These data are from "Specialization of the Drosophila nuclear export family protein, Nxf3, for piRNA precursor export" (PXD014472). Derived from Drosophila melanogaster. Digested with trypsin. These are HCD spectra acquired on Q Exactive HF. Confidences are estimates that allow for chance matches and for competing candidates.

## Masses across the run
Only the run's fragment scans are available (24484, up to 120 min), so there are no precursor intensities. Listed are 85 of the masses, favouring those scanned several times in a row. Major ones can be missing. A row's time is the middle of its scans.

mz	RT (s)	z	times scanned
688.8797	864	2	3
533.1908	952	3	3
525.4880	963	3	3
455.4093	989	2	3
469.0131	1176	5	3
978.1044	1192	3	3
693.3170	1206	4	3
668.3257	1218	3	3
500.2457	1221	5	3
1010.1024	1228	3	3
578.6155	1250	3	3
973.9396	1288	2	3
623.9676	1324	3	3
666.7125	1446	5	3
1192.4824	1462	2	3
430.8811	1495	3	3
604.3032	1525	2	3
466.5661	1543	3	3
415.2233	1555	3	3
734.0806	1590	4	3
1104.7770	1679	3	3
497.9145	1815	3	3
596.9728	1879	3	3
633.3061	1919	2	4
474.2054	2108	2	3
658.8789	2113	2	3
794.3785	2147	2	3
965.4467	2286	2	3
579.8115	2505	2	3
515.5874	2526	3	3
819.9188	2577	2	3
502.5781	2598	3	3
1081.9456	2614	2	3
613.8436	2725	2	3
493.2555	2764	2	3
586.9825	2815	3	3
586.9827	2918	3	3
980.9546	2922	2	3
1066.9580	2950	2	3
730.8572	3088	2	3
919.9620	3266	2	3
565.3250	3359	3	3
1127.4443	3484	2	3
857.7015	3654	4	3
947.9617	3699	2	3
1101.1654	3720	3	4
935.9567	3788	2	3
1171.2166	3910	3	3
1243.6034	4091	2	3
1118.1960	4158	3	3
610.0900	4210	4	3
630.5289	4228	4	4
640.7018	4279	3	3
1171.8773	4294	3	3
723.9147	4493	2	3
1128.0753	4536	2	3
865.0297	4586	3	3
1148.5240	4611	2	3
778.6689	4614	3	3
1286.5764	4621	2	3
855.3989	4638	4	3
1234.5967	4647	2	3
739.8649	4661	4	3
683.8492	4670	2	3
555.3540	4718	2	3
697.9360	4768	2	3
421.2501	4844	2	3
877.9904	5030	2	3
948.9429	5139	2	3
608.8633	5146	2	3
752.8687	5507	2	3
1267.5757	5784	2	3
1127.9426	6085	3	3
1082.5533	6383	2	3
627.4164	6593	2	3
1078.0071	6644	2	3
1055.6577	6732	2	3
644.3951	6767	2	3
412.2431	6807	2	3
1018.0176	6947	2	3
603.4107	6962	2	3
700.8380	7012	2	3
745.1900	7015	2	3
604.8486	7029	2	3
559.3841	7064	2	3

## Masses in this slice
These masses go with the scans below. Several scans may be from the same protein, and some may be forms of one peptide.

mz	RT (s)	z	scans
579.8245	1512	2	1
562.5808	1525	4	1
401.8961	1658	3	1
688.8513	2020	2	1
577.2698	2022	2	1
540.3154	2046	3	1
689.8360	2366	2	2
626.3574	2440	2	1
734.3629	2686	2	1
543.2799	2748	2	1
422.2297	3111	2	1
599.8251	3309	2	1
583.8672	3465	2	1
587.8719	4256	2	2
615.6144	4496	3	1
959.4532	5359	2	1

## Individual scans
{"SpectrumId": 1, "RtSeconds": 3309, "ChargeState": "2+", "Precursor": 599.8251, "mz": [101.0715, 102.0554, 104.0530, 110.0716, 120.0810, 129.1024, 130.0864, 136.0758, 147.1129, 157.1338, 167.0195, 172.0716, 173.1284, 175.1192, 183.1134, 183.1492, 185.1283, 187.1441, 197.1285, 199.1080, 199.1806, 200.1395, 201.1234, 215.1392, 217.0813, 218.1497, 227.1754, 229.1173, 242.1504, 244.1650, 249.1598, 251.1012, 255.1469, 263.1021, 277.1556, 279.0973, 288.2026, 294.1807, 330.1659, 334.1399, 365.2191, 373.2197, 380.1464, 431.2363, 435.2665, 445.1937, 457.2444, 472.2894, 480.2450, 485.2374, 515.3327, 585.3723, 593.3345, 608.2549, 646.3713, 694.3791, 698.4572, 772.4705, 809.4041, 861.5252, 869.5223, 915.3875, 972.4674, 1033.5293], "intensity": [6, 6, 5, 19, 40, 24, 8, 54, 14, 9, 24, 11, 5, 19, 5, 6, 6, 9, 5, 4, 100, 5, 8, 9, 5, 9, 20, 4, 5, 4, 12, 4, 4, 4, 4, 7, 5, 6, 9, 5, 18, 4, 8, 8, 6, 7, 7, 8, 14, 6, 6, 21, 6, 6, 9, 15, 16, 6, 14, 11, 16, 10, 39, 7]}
Peak identities:
* 120.0810 = imm F
* 129.1024 = y1-H2O
* 130.0864 = y1-NH3
* 136.0758 = imm Y
* 147.1129 = y1
* 187.1441 = internal TL-CO
* 197.1285 = internal TL-H2O
* 199.1806 = a2
* 200.1395 = y2-H2O
* 201.1234 = y2-NH3
* 215.1392 = internal TL
* 217.0813 = internal DT
* 218.1497 = y2
* 227.1754 = b2
* 229.1173 = internal LD
* 249.1598 = internal IY-CO
* 251.1012 = internal YD-CO
* 263.1021 = internal DF
* 277.1556 = internal IY
* 279.0973 = internal YD
* 330.1659 = internal DTL
* 334.1399 = internal DFA
* 365.2191 = y3
* 380.1464 = internal YDT
* 445.1937 = internal DTLD
* 480.2450 = y4
* 593.3345 = y5
* 694.3791 = y6
* 809.4041 = y7
* 972.4674 = y8
Sequence: LIYDTLDFAK (confidence 99%)

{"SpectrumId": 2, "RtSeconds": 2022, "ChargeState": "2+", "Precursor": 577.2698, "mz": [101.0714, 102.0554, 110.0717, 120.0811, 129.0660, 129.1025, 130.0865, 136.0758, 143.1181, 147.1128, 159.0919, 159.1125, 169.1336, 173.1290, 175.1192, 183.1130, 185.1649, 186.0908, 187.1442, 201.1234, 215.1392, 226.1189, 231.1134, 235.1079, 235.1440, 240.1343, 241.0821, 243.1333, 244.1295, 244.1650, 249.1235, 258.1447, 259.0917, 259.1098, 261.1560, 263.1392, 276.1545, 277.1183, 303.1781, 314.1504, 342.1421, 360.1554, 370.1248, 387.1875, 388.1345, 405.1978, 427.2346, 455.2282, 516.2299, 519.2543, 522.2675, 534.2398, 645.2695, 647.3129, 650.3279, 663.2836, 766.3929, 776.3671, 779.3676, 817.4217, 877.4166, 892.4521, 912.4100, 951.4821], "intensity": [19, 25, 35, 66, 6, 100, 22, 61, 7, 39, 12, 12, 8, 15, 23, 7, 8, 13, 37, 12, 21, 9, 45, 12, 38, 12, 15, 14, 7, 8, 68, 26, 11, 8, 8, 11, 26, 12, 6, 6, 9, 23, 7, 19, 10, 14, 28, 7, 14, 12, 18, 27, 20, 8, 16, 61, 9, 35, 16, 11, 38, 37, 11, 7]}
Peak identities:
* 102.0554 = a1
* 120.0811 = imm F
* 129.1025 = y1-H2O
* 130.0865 = y1-NH3
* 147.1128 = y1
* 187.1442 = internal TL-CO
* 215.1392 = internal TL
* 241.0821 = internal EE-H2O
* 243.1333 = internal LE
* 249.1235 = a2
* 258.1447 = y2-H2O
* 259.0917 = internal EE
* 259.1098 = b2-H2O
* 276.1545 = y2
* 277.1183 = b2
* 360.1554 = b3-H2O
* 370.1248 = internal EEE-H2O
* 387.1875 = y3-H2O
* 388.1345 = internal EEE
* 405.1978 = y3
* 516.2299 = y4-H2O
* 534.2398 = y4
* 645.2695 = y5-H2O
* 663.2836 = y5
* 776.3671 = y6
* 877.4166 = y7
Sequence: EFTLEEEEK (confidence 99%)

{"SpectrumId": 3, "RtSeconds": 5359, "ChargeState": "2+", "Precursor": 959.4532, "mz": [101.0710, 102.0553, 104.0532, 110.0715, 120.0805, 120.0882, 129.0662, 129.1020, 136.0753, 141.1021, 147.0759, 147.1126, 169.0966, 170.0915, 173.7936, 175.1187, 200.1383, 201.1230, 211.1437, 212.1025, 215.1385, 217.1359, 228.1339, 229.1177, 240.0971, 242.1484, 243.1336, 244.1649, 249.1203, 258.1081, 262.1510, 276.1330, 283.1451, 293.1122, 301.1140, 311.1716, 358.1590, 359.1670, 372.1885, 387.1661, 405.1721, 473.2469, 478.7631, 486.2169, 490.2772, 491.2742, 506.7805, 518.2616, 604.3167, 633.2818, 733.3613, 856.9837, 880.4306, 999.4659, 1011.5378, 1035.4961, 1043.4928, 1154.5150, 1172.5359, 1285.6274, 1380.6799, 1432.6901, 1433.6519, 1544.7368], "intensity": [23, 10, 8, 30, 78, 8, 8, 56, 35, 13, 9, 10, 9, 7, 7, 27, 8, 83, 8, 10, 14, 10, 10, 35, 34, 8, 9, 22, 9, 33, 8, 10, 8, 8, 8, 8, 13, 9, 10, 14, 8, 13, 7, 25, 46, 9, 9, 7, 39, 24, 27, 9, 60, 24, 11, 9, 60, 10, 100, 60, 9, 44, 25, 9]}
Peak identities:
* 101.0710 = imm Q
* 102.0553 = imm E
* 120.0805 = imm F
* 136.0753 = imm Y
* 141.1021 = internal PA-CO
* 169.0966 = internal PA
* 175.1187 = y1
* 201.1230 = a2
* 212.1025 = internal NP
* 215.1385 = internal IE-CO
* 229.1177 = b2
* 240.0971 = internal EQ-H2O
* 243.1336 = internal IE
* 258.1081 = internal EQ
* 276.1330 = internal QF
* 293.1122 = internal EY
* 358.1590 = b3
* 473.2469 = y4-NH3
* 486.2169 = b4
* 490.2772 = y4
* 518.2616 = internal IEQF
* 604.3167 = y5
* 633.2818 = b5
* 733.3613 = y6
* 880.4306 = y7
* 1043.4928 = y8
* 1154.5150 = y9-H2O
* 1172.5359 = y9
* 1285.6274 = y10
* 1432.6901 = y11
Sequence: DIEQFIEYFENPAFR (confidence 99%)

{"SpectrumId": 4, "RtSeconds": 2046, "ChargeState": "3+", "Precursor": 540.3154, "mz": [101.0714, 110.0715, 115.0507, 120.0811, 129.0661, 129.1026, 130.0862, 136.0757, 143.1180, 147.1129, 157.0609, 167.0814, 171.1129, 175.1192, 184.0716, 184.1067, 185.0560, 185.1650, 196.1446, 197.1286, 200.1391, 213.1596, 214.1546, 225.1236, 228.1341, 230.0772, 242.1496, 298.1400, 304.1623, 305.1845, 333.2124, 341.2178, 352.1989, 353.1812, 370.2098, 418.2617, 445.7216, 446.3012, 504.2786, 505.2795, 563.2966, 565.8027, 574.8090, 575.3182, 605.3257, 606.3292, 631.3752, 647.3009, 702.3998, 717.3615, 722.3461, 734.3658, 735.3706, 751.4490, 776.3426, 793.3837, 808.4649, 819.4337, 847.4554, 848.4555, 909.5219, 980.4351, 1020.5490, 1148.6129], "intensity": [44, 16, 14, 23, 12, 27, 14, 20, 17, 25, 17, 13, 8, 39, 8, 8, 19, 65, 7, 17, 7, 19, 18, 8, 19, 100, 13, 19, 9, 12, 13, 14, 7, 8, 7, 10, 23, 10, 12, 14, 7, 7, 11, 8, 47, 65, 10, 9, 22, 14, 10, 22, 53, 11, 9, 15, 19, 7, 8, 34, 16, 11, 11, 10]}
Peak identities:
* 101.0714 = imm Q
* 110.0715 = imm H
* 129.1026 = y1-H2O
* 130.0862 = y1-NH3
* 147.1129 = y1
* 185.1650 = a2
* 213.1596 = b2
* 333.2124 = y3
* 341.2178 = b3
* 370.2098 = internal QIQ
* 446.3012 = y4
* 574.8090 = y11-NH3++
* 751.4490 = y7
* 808.4649 = y8
* 909.5219 = y9
* 1020.5490 = y10-NH3
* 1148.6129 = y11-NH3
Sequence: IVQIQQTGPAHLSVK (confidence 99%)

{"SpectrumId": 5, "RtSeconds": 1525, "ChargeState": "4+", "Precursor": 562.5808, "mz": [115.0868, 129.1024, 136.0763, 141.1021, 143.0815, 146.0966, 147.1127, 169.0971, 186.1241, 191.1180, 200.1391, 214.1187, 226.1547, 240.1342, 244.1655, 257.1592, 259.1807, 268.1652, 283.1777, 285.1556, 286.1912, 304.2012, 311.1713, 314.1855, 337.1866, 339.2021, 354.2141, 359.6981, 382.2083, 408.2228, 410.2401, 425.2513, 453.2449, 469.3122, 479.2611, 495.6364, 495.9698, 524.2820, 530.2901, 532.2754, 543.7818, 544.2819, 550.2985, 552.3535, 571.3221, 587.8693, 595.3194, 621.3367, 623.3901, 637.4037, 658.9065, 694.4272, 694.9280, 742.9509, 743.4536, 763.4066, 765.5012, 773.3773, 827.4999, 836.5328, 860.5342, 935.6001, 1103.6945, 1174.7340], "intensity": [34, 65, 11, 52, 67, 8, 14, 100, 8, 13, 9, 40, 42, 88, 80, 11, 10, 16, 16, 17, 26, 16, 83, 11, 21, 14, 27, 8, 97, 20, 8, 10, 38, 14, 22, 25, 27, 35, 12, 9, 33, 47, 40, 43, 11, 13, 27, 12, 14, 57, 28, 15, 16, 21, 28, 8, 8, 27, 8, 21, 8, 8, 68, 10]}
Peak identities:
* 115.0868 = a2
* 129.1024 = y1-H2O
* 141.1021 = internal AP-CO
* 143.0815 = b2
* 147.1127 = y1
* 169.0971 = internal AP
* 186.1241 = a3
* 200.1391 = internal AK
* 214.1187 = b3
* 226.1547 = y2-H2O
* 240.1342 = internal AAP
* 244.1655 = y2
* 268.1652 = internal PAV
* 283.1777 = a4
* 285.1556 = internal AAAA
* 311.1713 = b4
* 337.1866 = internal APAP
* 339.2021 = internal APAV
* 354.2141 = a5
* 382.2083 = b5
* 408.2228 = internal PAPAA
* 425.2513 = a6
* 453.2449 = b6
* 469.3122 = y4
* 479.2611 = internal PAAAAP
* 495.6364 = y16+++
* 495.9698 = y16+++ 13C
* 524.2820 = b7
* 552.3535 = y11++
* 587.8693 = y12++
* 595.3194 = b8
* 623.3901 = y13++
* 637.4037 = y6
* 658.9065 = y14++
* 694.4272 = y15++
* 694.9280 = y15++ 13C
* 742.9509 = y16++
* 743.4536 = y16++ 13C
* 763.4066 = b10
* 765.5012 = y7
* 836.5328 = y8
* 935.6001 = y9
* 1103.6945 = y11
* 1174.7340 = y12
Sequence: AAAPAAAAPAPAAAAPAVAKPAPKPK (confidence 99%)

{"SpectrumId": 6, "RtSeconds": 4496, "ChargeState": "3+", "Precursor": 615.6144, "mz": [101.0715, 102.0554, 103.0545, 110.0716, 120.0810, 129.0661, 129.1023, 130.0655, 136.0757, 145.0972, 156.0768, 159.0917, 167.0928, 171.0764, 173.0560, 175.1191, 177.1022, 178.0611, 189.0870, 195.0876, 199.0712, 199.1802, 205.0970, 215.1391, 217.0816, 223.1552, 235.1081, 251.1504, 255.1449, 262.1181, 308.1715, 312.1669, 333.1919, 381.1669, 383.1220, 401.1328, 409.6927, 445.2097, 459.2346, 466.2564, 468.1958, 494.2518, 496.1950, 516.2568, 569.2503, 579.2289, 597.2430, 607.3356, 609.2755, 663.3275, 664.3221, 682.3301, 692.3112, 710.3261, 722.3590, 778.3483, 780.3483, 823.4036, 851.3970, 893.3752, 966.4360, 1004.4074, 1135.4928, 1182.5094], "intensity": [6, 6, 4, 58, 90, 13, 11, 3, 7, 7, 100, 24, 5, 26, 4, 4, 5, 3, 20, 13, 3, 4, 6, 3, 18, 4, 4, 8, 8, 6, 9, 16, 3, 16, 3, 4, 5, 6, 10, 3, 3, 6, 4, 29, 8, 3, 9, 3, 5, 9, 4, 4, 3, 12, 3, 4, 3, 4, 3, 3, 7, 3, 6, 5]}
Peak identities:
* 102.0554 = imm E
* 110.0716 = imm H
* 120.0810 = imm F
* 156.0768 = y1
* 159.0917 = imm W
* 167.0928 = internal GH-CO
* 177.1022 = internal FG-CO
* 189.0870 = a2
* 195.0876 = internal GH
* 199.0712 = b2-H2O
* 205.0970 = internal FG
* 217.0816 = b2
* 223.1552 = internal HL-CO
* 251.1504 = internal HL
* 255.1449 = y2
* 262.1181 = internal GFG
* 308.1715 = internal GHL
* 312.1669 = y3
* 381.1669 = internal WGH
* 459.2346 = y4
* 494.2518 = internal WGHL
* 496.1950 = internal DWGH
* 516.2568 = y5
* 569.2503 = a5
* 579.2289 = b5-H2O
* 597.2430 = b5
* 663.3275 = y6
* 682.3301 = a6
* 692.3112 = b6-H2O
* 710.3261 = b6
* 778.3483 = y7
* 823.4036 = b7
* 893.3752 = y8
* 1004.4074 = y9-H2O
* 1135.4928 = y10
* 1182.5094 = b10
Sequence: TDWGHLLEDDFGFGVH (confidence 99%)

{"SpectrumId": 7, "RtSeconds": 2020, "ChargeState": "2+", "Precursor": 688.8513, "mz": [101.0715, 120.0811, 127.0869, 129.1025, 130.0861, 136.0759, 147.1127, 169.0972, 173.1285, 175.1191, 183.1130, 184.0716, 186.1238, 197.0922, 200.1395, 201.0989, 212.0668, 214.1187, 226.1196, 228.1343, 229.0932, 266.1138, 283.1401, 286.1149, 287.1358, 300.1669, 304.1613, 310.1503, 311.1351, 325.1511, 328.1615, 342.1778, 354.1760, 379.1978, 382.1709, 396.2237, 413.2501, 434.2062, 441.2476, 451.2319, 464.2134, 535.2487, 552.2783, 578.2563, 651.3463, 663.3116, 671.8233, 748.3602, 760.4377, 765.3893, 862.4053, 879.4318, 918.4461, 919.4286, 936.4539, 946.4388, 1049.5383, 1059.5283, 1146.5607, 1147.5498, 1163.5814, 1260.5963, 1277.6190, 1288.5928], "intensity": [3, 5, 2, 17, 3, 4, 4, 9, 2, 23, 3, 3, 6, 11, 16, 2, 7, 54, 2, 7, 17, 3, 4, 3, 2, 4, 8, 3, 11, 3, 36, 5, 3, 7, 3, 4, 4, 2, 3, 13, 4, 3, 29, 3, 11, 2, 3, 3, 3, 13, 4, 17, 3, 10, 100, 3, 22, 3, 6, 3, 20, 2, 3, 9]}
Peak identities:
* 120.0811 = imm F
* 175.1191 = y1
* 186.1238 = a2
* 197.0922 = b2-NH3
* 200.1395 = internal NL-CO
* 201.0989 = internal NN-CO
* 214.1187 = b2
* 228.1343 = internal NL
* 229.0932 = internal NN
* 286.1149 = internal GNN
* 287.1358 = y2-NH3
* 300.1669 = a3
* 304.1613 = y2
* 310.1503 = b3-H2O
* 311.1351 = b3-NH3
* 328.1615 = b3
* 342.1778 = internal NNL
* 413.2501 = a4
* 434.2062 = y3-NH3
* 441.2476 = b4
* 451.2319 = y3
* 535.2487 = y4-NH3
* 552.2783 = y4
* 651.3463 = y5
* 748.3602 = y6-NH3
* 765.3893 = y6
* 862.4053 = y7-NH3
* 879.4318 = y7
* 918.4461 = y8-H2O
* 919.4286 = y8-NH3
* 936.4539 = y8
* 1049.5383 = y9
* 1146.5607 = y10-NH3
* 1163.5814 = y10
* 1260.5963 = y11-NH3
* 1277.6190 = y11
Sequence: VNNLGNNVTFER (confidence 99%)

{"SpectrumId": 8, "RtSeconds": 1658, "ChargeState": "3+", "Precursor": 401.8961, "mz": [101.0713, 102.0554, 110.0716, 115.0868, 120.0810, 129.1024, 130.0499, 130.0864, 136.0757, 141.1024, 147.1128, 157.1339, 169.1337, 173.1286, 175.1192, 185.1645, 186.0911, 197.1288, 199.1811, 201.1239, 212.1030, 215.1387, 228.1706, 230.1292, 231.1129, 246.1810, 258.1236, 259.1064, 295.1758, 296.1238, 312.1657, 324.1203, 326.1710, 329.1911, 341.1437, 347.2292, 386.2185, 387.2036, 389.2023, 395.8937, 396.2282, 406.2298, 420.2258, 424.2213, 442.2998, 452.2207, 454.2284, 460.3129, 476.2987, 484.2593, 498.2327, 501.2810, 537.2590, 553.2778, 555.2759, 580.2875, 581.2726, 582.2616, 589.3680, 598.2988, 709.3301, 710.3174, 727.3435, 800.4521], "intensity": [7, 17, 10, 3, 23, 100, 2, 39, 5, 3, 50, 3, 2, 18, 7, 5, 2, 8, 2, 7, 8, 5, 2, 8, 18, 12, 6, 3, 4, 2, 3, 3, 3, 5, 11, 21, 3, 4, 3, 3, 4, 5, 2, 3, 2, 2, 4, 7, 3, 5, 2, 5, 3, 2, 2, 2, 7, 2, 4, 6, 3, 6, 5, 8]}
Peak identities:
* 101.0713 = a1
* 102.0554 = imm E
* 120.0810 = imm F
* 129.1024 = y1-H2O
* 130.0864 = y1-NH3
* 147.1128 = y1
* 173.1286 = internal TV-CO
* 197.1288 = internal LT-H2O
* 201.1239 = internal TV
* 212.1030 = internal PN
* 215.1387 = internal LT
* 228.1706 = y2-H2O
* 246.1810 = y2
* 258.1236 = b2-H2O
* 259.1064 = b2-NH3
* 341.1437 = internal PNE
* 347.2292 = y3
* 386.2185 = b3-H2O
* 387.2036 = b3-NH3
* 395.8937 = p-H2O+++
* 396.2282 = p-H2O+++ 13C
* 420.2258 = b7-H2O++
* 442.2998 = y4-H2O
* 454.2284 = internal PNEL
* 460.3129 = y4
* 484.2593 = b4-NH3
* 501.2810 = b4
* 555.2759 = internal PNELT
* 598.2988 = b5-NH3
* 727.3435 = b6-NH3
* 800.4521 = y7
Sequence: QFKPNELTVK (confidence 99%)

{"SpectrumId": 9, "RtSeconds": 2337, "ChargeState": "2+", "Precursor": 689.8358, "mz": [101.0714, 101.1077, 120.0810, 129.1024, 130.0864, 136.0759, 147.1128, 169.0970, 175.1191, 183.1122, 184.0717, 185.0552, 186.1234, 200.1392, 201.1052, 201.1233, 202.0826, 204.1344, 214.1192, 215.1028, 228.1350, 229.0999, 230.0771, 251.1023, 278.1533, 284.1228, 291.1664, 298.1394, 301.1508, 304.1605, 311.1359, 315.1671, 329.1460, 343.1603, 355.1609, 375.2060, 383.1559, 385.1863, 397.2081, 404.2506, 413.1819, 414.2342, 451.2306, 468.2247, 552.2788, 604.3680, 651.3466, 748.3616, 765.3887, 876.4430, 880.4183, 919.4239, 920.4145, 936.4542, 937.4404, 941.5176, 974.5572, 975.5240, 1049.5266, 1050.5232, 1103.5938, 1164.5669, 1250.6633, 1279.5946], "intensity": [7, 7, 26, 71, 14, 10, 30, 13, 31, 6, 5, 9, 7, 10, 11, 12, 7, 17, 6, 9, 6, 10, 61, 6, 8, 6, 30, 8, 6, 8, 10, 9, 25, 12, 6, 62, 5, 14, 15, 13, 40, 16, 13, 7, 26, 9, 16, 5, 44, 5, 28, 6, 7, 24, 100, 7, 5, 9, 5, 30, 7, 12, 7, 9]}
Relative to scan 7, this peptide measures about 1.97 Da heavier. The peaks in common include scan 7's y1, y2, y3, y4, y5 and y6. Moved by the same mass: scan 7's y11 to 1279.5946.
Peak identities:
* 120.0810 = imm F
* 175.1191 = y1
* 215.1028 = b2
* 301.1508 = a3
* 304.1605 = y2
* 311.1359 = b3-H2O
* 315.1671 = internal NVT
* 329.1460 = b3
* 343.1603 = internal N(deam)NL
* 451.2306 = y3
* 552.2788 = y4
* 651.3466 = y5
* 748.3616 = y6-NH3
* 765.3887 = y6
* 880.4183 = y7
* 919.4239 = y8-H2O
* 920.4145 = y8-NH3
* 937.4404 = y8
* 1050.5232 = y9
* 1164.5669 = y10
* 1279.5946 = y11
Sequence: VN(deam)NLGN(deam)NVTFER (confidence 95%)

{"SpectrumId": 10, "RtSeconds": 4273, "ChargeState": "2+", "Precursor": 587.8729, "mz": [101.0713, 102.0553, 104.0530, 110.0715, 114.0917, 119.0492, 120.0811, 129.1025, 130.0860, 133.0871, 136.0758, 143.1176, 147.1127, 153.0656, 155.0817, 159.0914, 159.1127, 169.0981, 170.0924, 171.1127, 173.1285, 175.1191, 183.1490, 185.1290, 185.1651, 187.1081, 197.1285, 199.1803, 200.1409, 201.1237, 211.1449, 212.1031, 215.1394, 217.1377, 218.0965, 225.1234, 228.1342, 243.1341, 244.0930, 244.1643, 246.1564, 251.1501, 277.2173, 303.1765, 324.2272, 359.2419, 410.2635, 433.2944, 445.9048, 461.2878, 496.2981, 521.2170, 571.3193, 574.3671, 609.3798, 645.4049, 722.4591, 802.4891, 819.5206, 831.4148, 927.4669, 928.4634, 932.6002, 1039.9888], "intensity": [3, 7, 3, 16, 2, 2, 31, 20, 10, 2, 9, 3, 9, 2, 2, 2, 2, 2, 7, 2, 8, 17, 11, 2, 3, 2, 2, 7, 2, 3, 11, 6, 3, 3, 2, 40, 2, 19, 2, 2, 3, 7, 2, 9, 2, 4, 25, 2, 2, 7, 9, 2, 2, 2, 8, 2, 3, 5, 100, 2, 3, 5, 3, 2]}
Peak identities:
* 102.0553 = a1
* 110.0715 = imm H
* 175.1191 = y1
* 183.1490 = internal IP-CO
* 185.1290 = internal LA
* 211.1449 = internal IP
* 215.1394 = a2
* 225.1234 = b2-H2O
* 243.1341 = b2
* 246.1564 = y2
* 251.1501 = internal LH
* 324.2272 = internal IIP
* 359.2419 = y3
* 410.2635 = y7++
* 461.2878 = internal PLLH
* 496.2981 = y4
* 574.3671 = internal PLLHL
* 609.3798 = y5
* 645.4049 = internal PLLHLA
* 722.4591 = y6
* 802.4891 = y7-NH3
* 819.5206 = y7
* 932.6002 = y8
Sequence: (ac)-SIIPLLHLAR (confidence 99%)

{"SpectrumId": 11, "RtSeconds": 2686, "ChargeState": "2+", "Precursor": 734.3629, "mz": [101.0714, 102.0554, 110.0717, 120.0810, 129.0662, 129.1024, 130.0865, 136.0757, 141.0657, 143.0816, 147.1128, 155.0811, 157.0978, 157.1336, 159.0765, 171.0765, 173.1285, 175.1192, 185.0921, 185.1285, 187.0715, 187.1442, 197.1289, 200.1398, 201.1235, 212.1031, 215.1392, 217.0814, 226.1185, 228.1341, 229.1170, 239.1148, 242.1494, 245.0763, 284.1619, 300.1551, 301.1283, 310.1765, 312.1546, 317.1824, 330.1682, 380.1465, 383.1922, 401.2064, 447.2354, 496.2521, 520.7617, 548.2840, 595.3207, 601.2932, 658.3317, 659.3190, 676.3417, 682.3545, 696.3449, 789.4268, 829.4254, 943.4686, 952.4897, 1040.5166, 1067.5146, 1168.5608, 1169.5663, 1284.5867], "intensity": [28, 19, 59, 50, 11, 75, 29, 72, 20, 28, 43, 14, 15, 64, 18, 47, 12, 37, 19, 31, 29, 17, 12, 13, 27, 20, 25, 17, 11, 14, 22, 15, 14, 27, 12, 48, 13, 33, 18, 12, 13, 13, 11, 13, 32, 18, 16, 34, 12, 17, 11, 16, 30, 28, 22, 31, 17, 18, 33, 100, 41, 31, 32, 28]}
Peak identities:
* 101.0714 = imm Q
* 110.0717 = imm H
* 129.1024 = y1-H2O
* 130.0865 = y1-NH3
* 136.0757 = imm Y
* 147.1128 = y1
* 159.0765 = a2
* 187.0715 = b2
* 300.1551 = b3
* 310.1765 = y2
* 312.1546 = internal DLT-H2O
* 330.1682 = internal DLT
* 380.1465 = internal TDY
* 383.1922 = b4-H2O
* 401.2064 = b4
* 447.2354 = y3
* 548.2840 = y4
* 658.3317 = y5-H2O
* 659.3190 = y5-NH3
* 676.3417 = y5
* 789.4268 = y6
* 952.4897 = y7
* 1067.5146 = y8
* 1168.5608 = y9
* 1169.5663 = y9 13C
Sequence: ADLTDYIQTHYK (confidence 99%)

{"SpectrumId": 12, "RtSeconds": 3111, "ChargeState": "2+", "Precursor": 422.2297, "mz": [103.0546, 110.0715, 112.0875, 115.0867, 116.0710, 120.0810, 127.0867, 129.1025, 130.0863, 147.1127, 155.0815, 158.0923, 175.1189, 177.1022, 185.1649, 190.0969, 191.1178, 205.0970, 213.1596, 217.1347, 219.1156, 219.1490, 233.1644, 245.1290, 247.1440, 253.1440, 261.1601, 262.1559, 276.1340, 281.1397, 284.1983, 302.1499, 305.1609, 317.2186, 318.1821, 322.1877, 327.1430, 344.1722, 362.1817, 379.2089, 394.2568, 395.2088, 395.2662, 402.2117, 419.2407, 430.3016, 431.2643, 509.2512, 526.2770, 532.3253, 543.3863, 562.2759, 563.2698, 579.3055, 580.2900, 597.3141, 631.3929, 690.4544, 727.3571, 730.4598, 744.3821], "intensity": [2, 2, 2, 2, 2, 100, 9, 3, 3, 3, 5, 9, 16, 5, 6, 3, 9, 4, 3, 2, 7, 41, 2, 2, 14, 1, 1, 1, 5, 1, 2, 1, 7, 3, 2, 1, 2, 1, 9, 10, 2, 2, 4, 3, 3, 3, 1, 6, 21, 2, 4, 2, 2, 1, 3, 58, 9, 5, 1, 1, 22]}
Peak identities:
* 112.0875 = imm R-NH3
* 120.0810 = imm F
* 158.0923 = y1-NH3
* 175.1189 = y1
* 177.1022 = internal FG-CO
* 205.0970 = internal FG
* 219.1490 = a2
* 247.1440 = b2
* 276.1340 = internal AFG
* 305.1609 = y2-NH3
* 318.1821 = b3
* 322.1877 = y2
* 362.1817 = y3-NH3
* 379.2089 = y3
* 509.2512 = y4-NH3
* 526.2770 = y4
* 580.2900 = y5-NH3
* 597.3141 = y5
* 727.3571 = y6-NH3
* 744.3821 = y6
Sequence: VFAFGFR (confidence 99%)

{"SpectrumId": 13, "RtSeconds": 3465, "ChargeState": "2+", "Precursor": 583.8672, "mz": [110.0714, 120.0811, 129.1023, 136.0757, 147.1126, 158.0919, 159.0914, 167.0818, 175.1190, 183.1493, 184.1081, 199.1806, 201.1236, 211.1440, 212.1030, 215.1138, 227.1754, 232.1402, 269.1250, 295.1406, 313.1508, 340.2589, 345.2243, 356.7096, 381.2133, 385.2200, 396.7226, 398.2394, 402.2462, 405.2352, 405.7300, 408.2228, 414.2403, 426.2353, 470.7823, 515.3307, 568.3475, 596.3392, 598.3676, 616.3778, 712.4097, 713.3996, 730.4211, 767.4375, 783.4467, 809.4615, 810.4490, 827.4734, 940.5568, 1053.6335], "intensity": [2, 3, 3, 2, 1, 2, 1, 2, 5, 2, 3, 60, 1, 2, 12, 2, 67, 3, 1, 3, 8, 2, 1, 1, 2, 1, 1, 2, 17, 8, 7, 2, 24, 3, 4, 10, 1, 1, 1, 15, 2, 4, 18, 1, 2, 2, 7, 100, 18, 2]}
Peak identities:
* 158.0919 = y1-NH3
* 175.1190 = y1
* 183.1493 = internal LP-CO
* 184.1081 = internal PN-CO
* 199.1806 = a2
* 211.1440 = internal LP
* 212.1030 = internal PN
* 215.1138 = y2-NH3
* 227.1754 = b2
* 232.1402 = y2
* 295.1406 = internal PNT-H2O
* 313.1508 = internal PNT
* 340.2589 = b3
* 345.2243 = y3
* 356.7096 = y7-H2O++
* 385.2200 = y4-NH3
* 402.2462 = y4
* 405.2352 = y8-H2O++
* 405.7300 = y8-NH3++
* 414.2403 = y8++
* 426.2353 = internal LPNT
* 470.7823 = y9++
* 515.3307 = y5
* 596.3392 = internal PNTLGL
* 598.3676 = y6-H2O
* 616.3778 = y6
* 712.4097 = y7-H2O
* 713.3996 = y7-NH3
* 730.4211 = y7
* 809.4615 = y8-H2O
* 810.4490 = y8-NH3
* 827.4734 = y8
* 940.5568 = y9
* 1053.6335 = y10
Sequence: LLLPNTLGLGR (confidence 99%)

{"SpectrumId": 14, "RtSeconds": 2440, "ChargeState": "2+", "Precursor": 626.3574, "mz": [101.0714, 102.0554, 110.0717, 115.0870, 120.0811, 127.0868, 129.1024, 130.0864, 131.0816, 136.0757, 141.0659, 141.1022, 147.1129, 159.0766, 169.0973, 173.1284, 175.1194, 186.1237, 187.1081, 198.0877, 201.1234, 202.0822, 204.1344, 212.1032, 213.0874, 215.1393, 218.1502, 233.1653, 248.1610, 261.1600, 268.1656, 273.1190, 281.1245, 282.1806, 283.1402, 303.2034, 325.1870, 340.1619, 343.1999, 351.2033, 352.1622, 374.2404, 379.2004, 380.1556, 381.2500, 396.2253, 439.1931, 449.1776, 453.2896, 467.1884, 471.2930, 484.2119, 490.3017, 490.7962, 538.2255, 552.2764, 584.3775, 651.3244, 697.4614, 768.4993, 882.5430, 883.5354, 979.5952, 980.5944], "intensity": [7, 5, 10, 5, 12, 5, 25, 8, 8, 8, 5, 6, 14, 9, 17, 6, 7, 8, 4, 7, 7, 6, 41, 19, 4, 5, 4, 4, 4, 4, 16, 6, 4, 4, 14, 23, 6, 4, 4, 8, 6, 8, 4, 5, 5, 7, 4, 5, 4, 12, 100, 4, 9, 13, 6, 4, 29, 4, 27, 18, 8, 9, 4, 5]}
Peak identities:
* 129.1024 = y1-H2O
* 130.0864 = y1-NH3
* 131.0816 = a2
* 141.0659 = b2-H2O
* 141.1022 = internal PA-CO
* 147.1129 = y1
* 159.0766 = b2
* 169.0973 = internal PA
* 186.1237 = y2-H2O
* 187.1081 = y2-NH3
* 198.0877 = b3-H2O
* 202.0822 = internal SGG
* 204.1344 = y2
* 212.1032 = internal PN
* 268.1656 = internal PAV
* 273.1190 = b4
* 282.1806 = internal LPA
* 283.1402 = internal PNA
* 303.2034 = y3
* 325.1870 = internal PAVG
* 340.1619 = internal GPNA
* 352.1622 = b5-H2O
* 374.2404 = y4
* 381.2500 = internal LPAV
* 396.2253 = internal PNAL
* 467.1884 = b6-NH3
* 471.2930 = y5
* 484.2119 = b6
* 490.3017 = y10++
* 538.2255 = b7-NH3
* 584.3775 = y6
* 697.4614 = y7
* 768.4993 = y8
* 882.5430 = y9
* 979.5952 = y10
* 980.5944 = y10 13C
Sequence: ASGGPNALLPAVGK (confidence 99%)

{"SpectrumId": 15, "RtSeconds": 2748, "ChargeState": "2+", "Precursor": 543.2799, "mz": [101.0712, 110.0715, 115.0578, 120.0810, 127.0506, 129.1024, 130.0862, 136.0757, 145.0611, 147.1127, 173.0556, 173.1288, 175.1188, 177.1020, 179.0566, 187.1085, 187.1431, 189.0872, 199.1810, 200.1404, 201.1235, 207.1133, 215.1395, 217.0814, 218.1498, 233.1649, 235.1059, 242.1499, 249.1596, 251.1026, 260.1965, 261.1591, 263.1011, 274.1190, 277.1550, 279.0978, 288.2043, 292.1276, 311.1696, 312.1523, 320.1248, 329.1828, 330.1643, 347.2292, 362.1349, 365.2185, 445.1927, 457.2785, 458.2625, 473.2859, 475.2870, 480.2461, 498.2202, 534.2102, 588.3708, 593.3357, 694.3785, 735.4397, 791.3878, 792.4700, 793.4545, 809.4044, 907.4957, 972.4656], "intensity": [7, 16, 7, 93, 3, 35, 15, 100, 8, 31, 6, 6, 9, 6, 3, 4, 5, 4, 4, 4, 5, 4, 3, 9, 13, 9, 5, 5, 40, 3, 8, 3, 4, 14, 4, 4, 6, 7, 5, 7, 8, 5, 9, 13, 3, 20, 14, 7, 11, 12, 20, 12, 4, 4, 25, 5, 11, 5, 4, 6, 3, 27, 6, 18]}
Relative to scan 1, the neutral mass is about 113.09 Da lighter. The peaks in common include scan 1's y1, y2, y3, y4, y5, y6, y7 and y8.
Peak identities:
* 120.0810 = imm F
* 129.1024 = y1-H2O
* 130.0862 = y1-NH3
* 136.0757 = imm Y
* 147.1127 = y1
* 187.1431 = internal TL-CO
* 189.0872 = internal DT-CO
* 200.1404 = y2-H2O
* 201.1235 = y2-NH3
* 215.1395 = internal TL
* 217.0814 = internal DT
* 218.1498 = y2
* 235.1059 = internal DF-CO
* 249.1596 = a2
* 251.1026 = internal YD-CO
* 263.1011 = internal DF
* 277.1550 = b2
* 279.0978 = internal YD
* 330.1643 = internal DTL
* 365.2185 = y3
* 445.1927 = internal DTLD
* 480.2461 = y4
* 593.3357 = y5
* 694.3785 = y6
* 791.3878 = y7-H2O
* 809.4044 = y7
* 972.4656 = y8
Sequence: IYDTLDFAK (confidence 99%)

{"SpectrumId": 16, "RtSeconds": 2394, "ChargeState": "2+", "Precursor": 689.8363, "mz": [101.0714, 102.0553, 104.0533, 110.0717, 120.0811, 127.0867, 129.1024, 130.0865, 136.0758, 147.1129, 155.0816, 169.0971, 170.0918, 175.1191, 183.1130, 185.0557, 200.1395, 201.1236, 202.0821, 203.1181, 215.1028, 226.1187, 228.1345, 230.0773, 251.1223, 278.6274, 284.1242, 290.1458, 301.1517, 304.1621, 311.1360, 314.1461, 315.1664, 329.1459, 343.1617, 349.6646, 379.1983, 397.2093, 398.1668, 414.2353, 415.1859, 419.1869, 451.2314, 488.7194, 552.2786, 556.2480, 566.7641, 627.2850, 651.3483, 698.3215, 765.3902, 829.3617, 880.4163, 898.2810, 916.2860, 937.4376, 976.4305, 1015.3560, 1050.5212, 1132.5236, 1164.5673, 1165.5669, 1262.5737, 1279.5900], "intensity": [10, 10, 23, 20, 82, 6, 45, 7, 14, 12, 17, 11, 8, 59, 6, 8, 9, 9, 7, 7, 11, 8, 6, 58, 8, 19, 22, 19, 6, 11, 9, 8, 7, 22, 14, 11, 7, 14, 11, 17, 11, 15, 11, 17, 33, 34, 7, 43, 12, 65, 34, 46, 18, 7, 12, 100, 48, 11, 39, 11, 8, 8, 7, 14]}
Same precursor as scan 9. The peaks in common include scan 9's y4, y5, y6, y7, y8, y9, y10 and y11.
Peak identities:
* 102.0553 = imm E
* 120.0811 = imm F
* 175.1191 = y1
* 215.1028 = b2
* 301.1517 = a3
* 304.1621 = y2
* 311.1360 = b3-H2O
* 315.1664 = internal NVT
* 329.1459 = b3
* 343.1617 = internal N(deam)NL
* 451.2314 = y3
* 552.2786 = y4
* 651.3483 = y5
* 765.3902 = y6
* 880.4163 = y7
* 937.4376 = y8
* 1050.5212 = y9
* 1164.5673 = y10
* 1165.5669 = y10 13C
* 1262.5737 = y11-NH3
* 1279.5900 = y11
Sequence: VN(deam)NLGN(deam)NVTFER (confidence 95%)

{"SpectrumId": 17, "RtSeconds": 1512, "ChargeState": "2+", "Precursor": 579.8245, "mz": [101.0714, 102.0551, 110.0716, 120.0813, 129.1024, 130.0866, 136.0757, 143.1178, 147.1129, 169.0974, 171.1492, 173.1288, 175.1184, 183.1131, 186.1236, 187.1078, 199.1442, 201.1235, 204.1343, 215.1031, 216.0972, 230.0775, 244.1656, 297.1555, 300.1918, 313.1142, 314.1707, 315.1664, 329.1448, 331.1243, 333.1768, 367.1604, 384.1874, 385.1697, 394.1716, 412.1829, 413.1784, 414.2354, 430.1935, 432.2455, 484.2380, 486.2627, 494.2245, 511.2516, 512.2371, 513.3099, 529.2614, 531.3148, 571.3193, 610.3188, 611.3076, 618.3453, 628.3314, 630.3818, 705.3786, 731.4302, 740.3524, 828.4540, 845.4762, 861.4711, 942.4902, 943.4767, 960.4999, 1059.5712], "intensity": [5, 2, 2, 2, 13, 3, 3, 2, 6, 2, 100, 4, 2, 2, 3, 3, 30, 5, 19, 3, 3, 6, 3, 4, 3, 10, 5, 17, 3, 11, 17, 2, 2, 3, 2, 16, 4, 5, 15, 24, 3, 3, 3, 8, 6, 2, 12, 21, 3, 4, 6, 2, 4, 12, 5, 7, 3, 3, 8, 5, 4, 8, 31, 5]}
Peak identities:
* 102.0551 = imm E
* 129.1024 = y1-H2O
* 130.0866 = y1-NH3
* 147.1129 = y1
* 171.1492 = a2
* 173.1288 = internal TV-CO
* 183.1131 = internal TV-H2O
* 186.1236 = y2-H2O
* 187.1078 = y2-NH3
* 199.1442 = b2
* 201.1235 = internal TV
* 204.1343 = y2
* 215.1031 = internal VD
* 216.0972 = internal NT
* 230.0775 = internal DN
* 300.1918 = internal TVV
* 313.1142 = internal DNT-H2O
* 314.1707 = b3
* 315.1664 = y3-H2O
* 329.1448 = internal VDN
* 331.1243 = internal DNT
* 333.1768 = y3
* 414.2354 = y4-H2O
* 430.1935 = internal VDNT
* 432.2455 = y4
* 511.2516 = b5-H2O
* 512.2371 = b5-NH3
* 529.2614 = b5
* 531.3148 = y5
* 610.3188 = b6-H2O
* 611.3076 = b6-NH3
* 628.3314 = b6
* 630.3818 = y6
* 731.4302 = y7
* 828.4540 = y8-NH3
* 845.4762 = y8
* 942.4902 = y9-H2O
* 943.4767 = y9-NH3
* 960.4999 = y9
* 1059.5712 = y10
Sequence: VVDNTVVVEGK (confidence 99%)

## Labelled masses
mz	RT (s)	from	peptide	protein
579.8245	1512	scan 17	VVDNTVVVEGK	Hsp27
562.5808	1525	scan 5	AAAPAAAAPAPAAAAPAVAKPAPKPK	RpL22
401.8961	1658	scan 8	QFKPNELTVK	Hsp27
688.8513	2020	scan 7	VNNLGNNVTFER	RpL22
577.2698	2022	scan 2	EFTLEEEEK	wupA
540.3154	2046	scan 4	IVQIQQTGPAHLSVK	Hsp27
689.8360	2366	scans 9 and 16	VN(deam)NLGN(deam)NVTFER	RpL22
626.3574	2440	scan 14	ASGGPNALLPAVGK	Hsp27
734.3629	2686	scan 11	ADLTDYIQTHYK	UQCR-C1
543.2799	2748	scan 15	IYDTLDFAK	RpS24
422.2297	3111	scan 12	VFAFGFR	RpS24
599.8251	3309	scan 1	LIYDTLDFAK	RpS24
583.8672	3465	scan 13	LLLPNTLGLGR	Hsp27
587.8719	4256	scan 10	(ac)-SIIPLLHLAR	Hsp27
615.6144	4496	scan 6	TDWGHLLEDDFGFGVH	Hsp27
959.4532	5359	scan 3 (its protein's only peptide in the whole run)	DIEQFIEYFENPAFR	Elp3 (rests on one peptide)

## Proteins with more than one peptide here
- Scans 1, 12 and 15: 3 peptides of 40S ribosomal protein S24 (RpS24, Q9W229). These scans cover residues 56-62 and 75-84 of its 131 residues.
- Scans 4, 6, 8, 10, 13, 14 and 17: 7 peptides of Heat shock protein 27 (Hsp27, P02518). These scans cover residues 2-11, 19-34, 44-54, 74-87, 98-118 and 176-190 of its 213 residues.
- Scans 5, 7, 9 and 16: 2 peptides of Large ribosomal subunit protein eL22 (RpL22, P50887). These scans cover residues 138-163 and 225-236 of its 299 residues.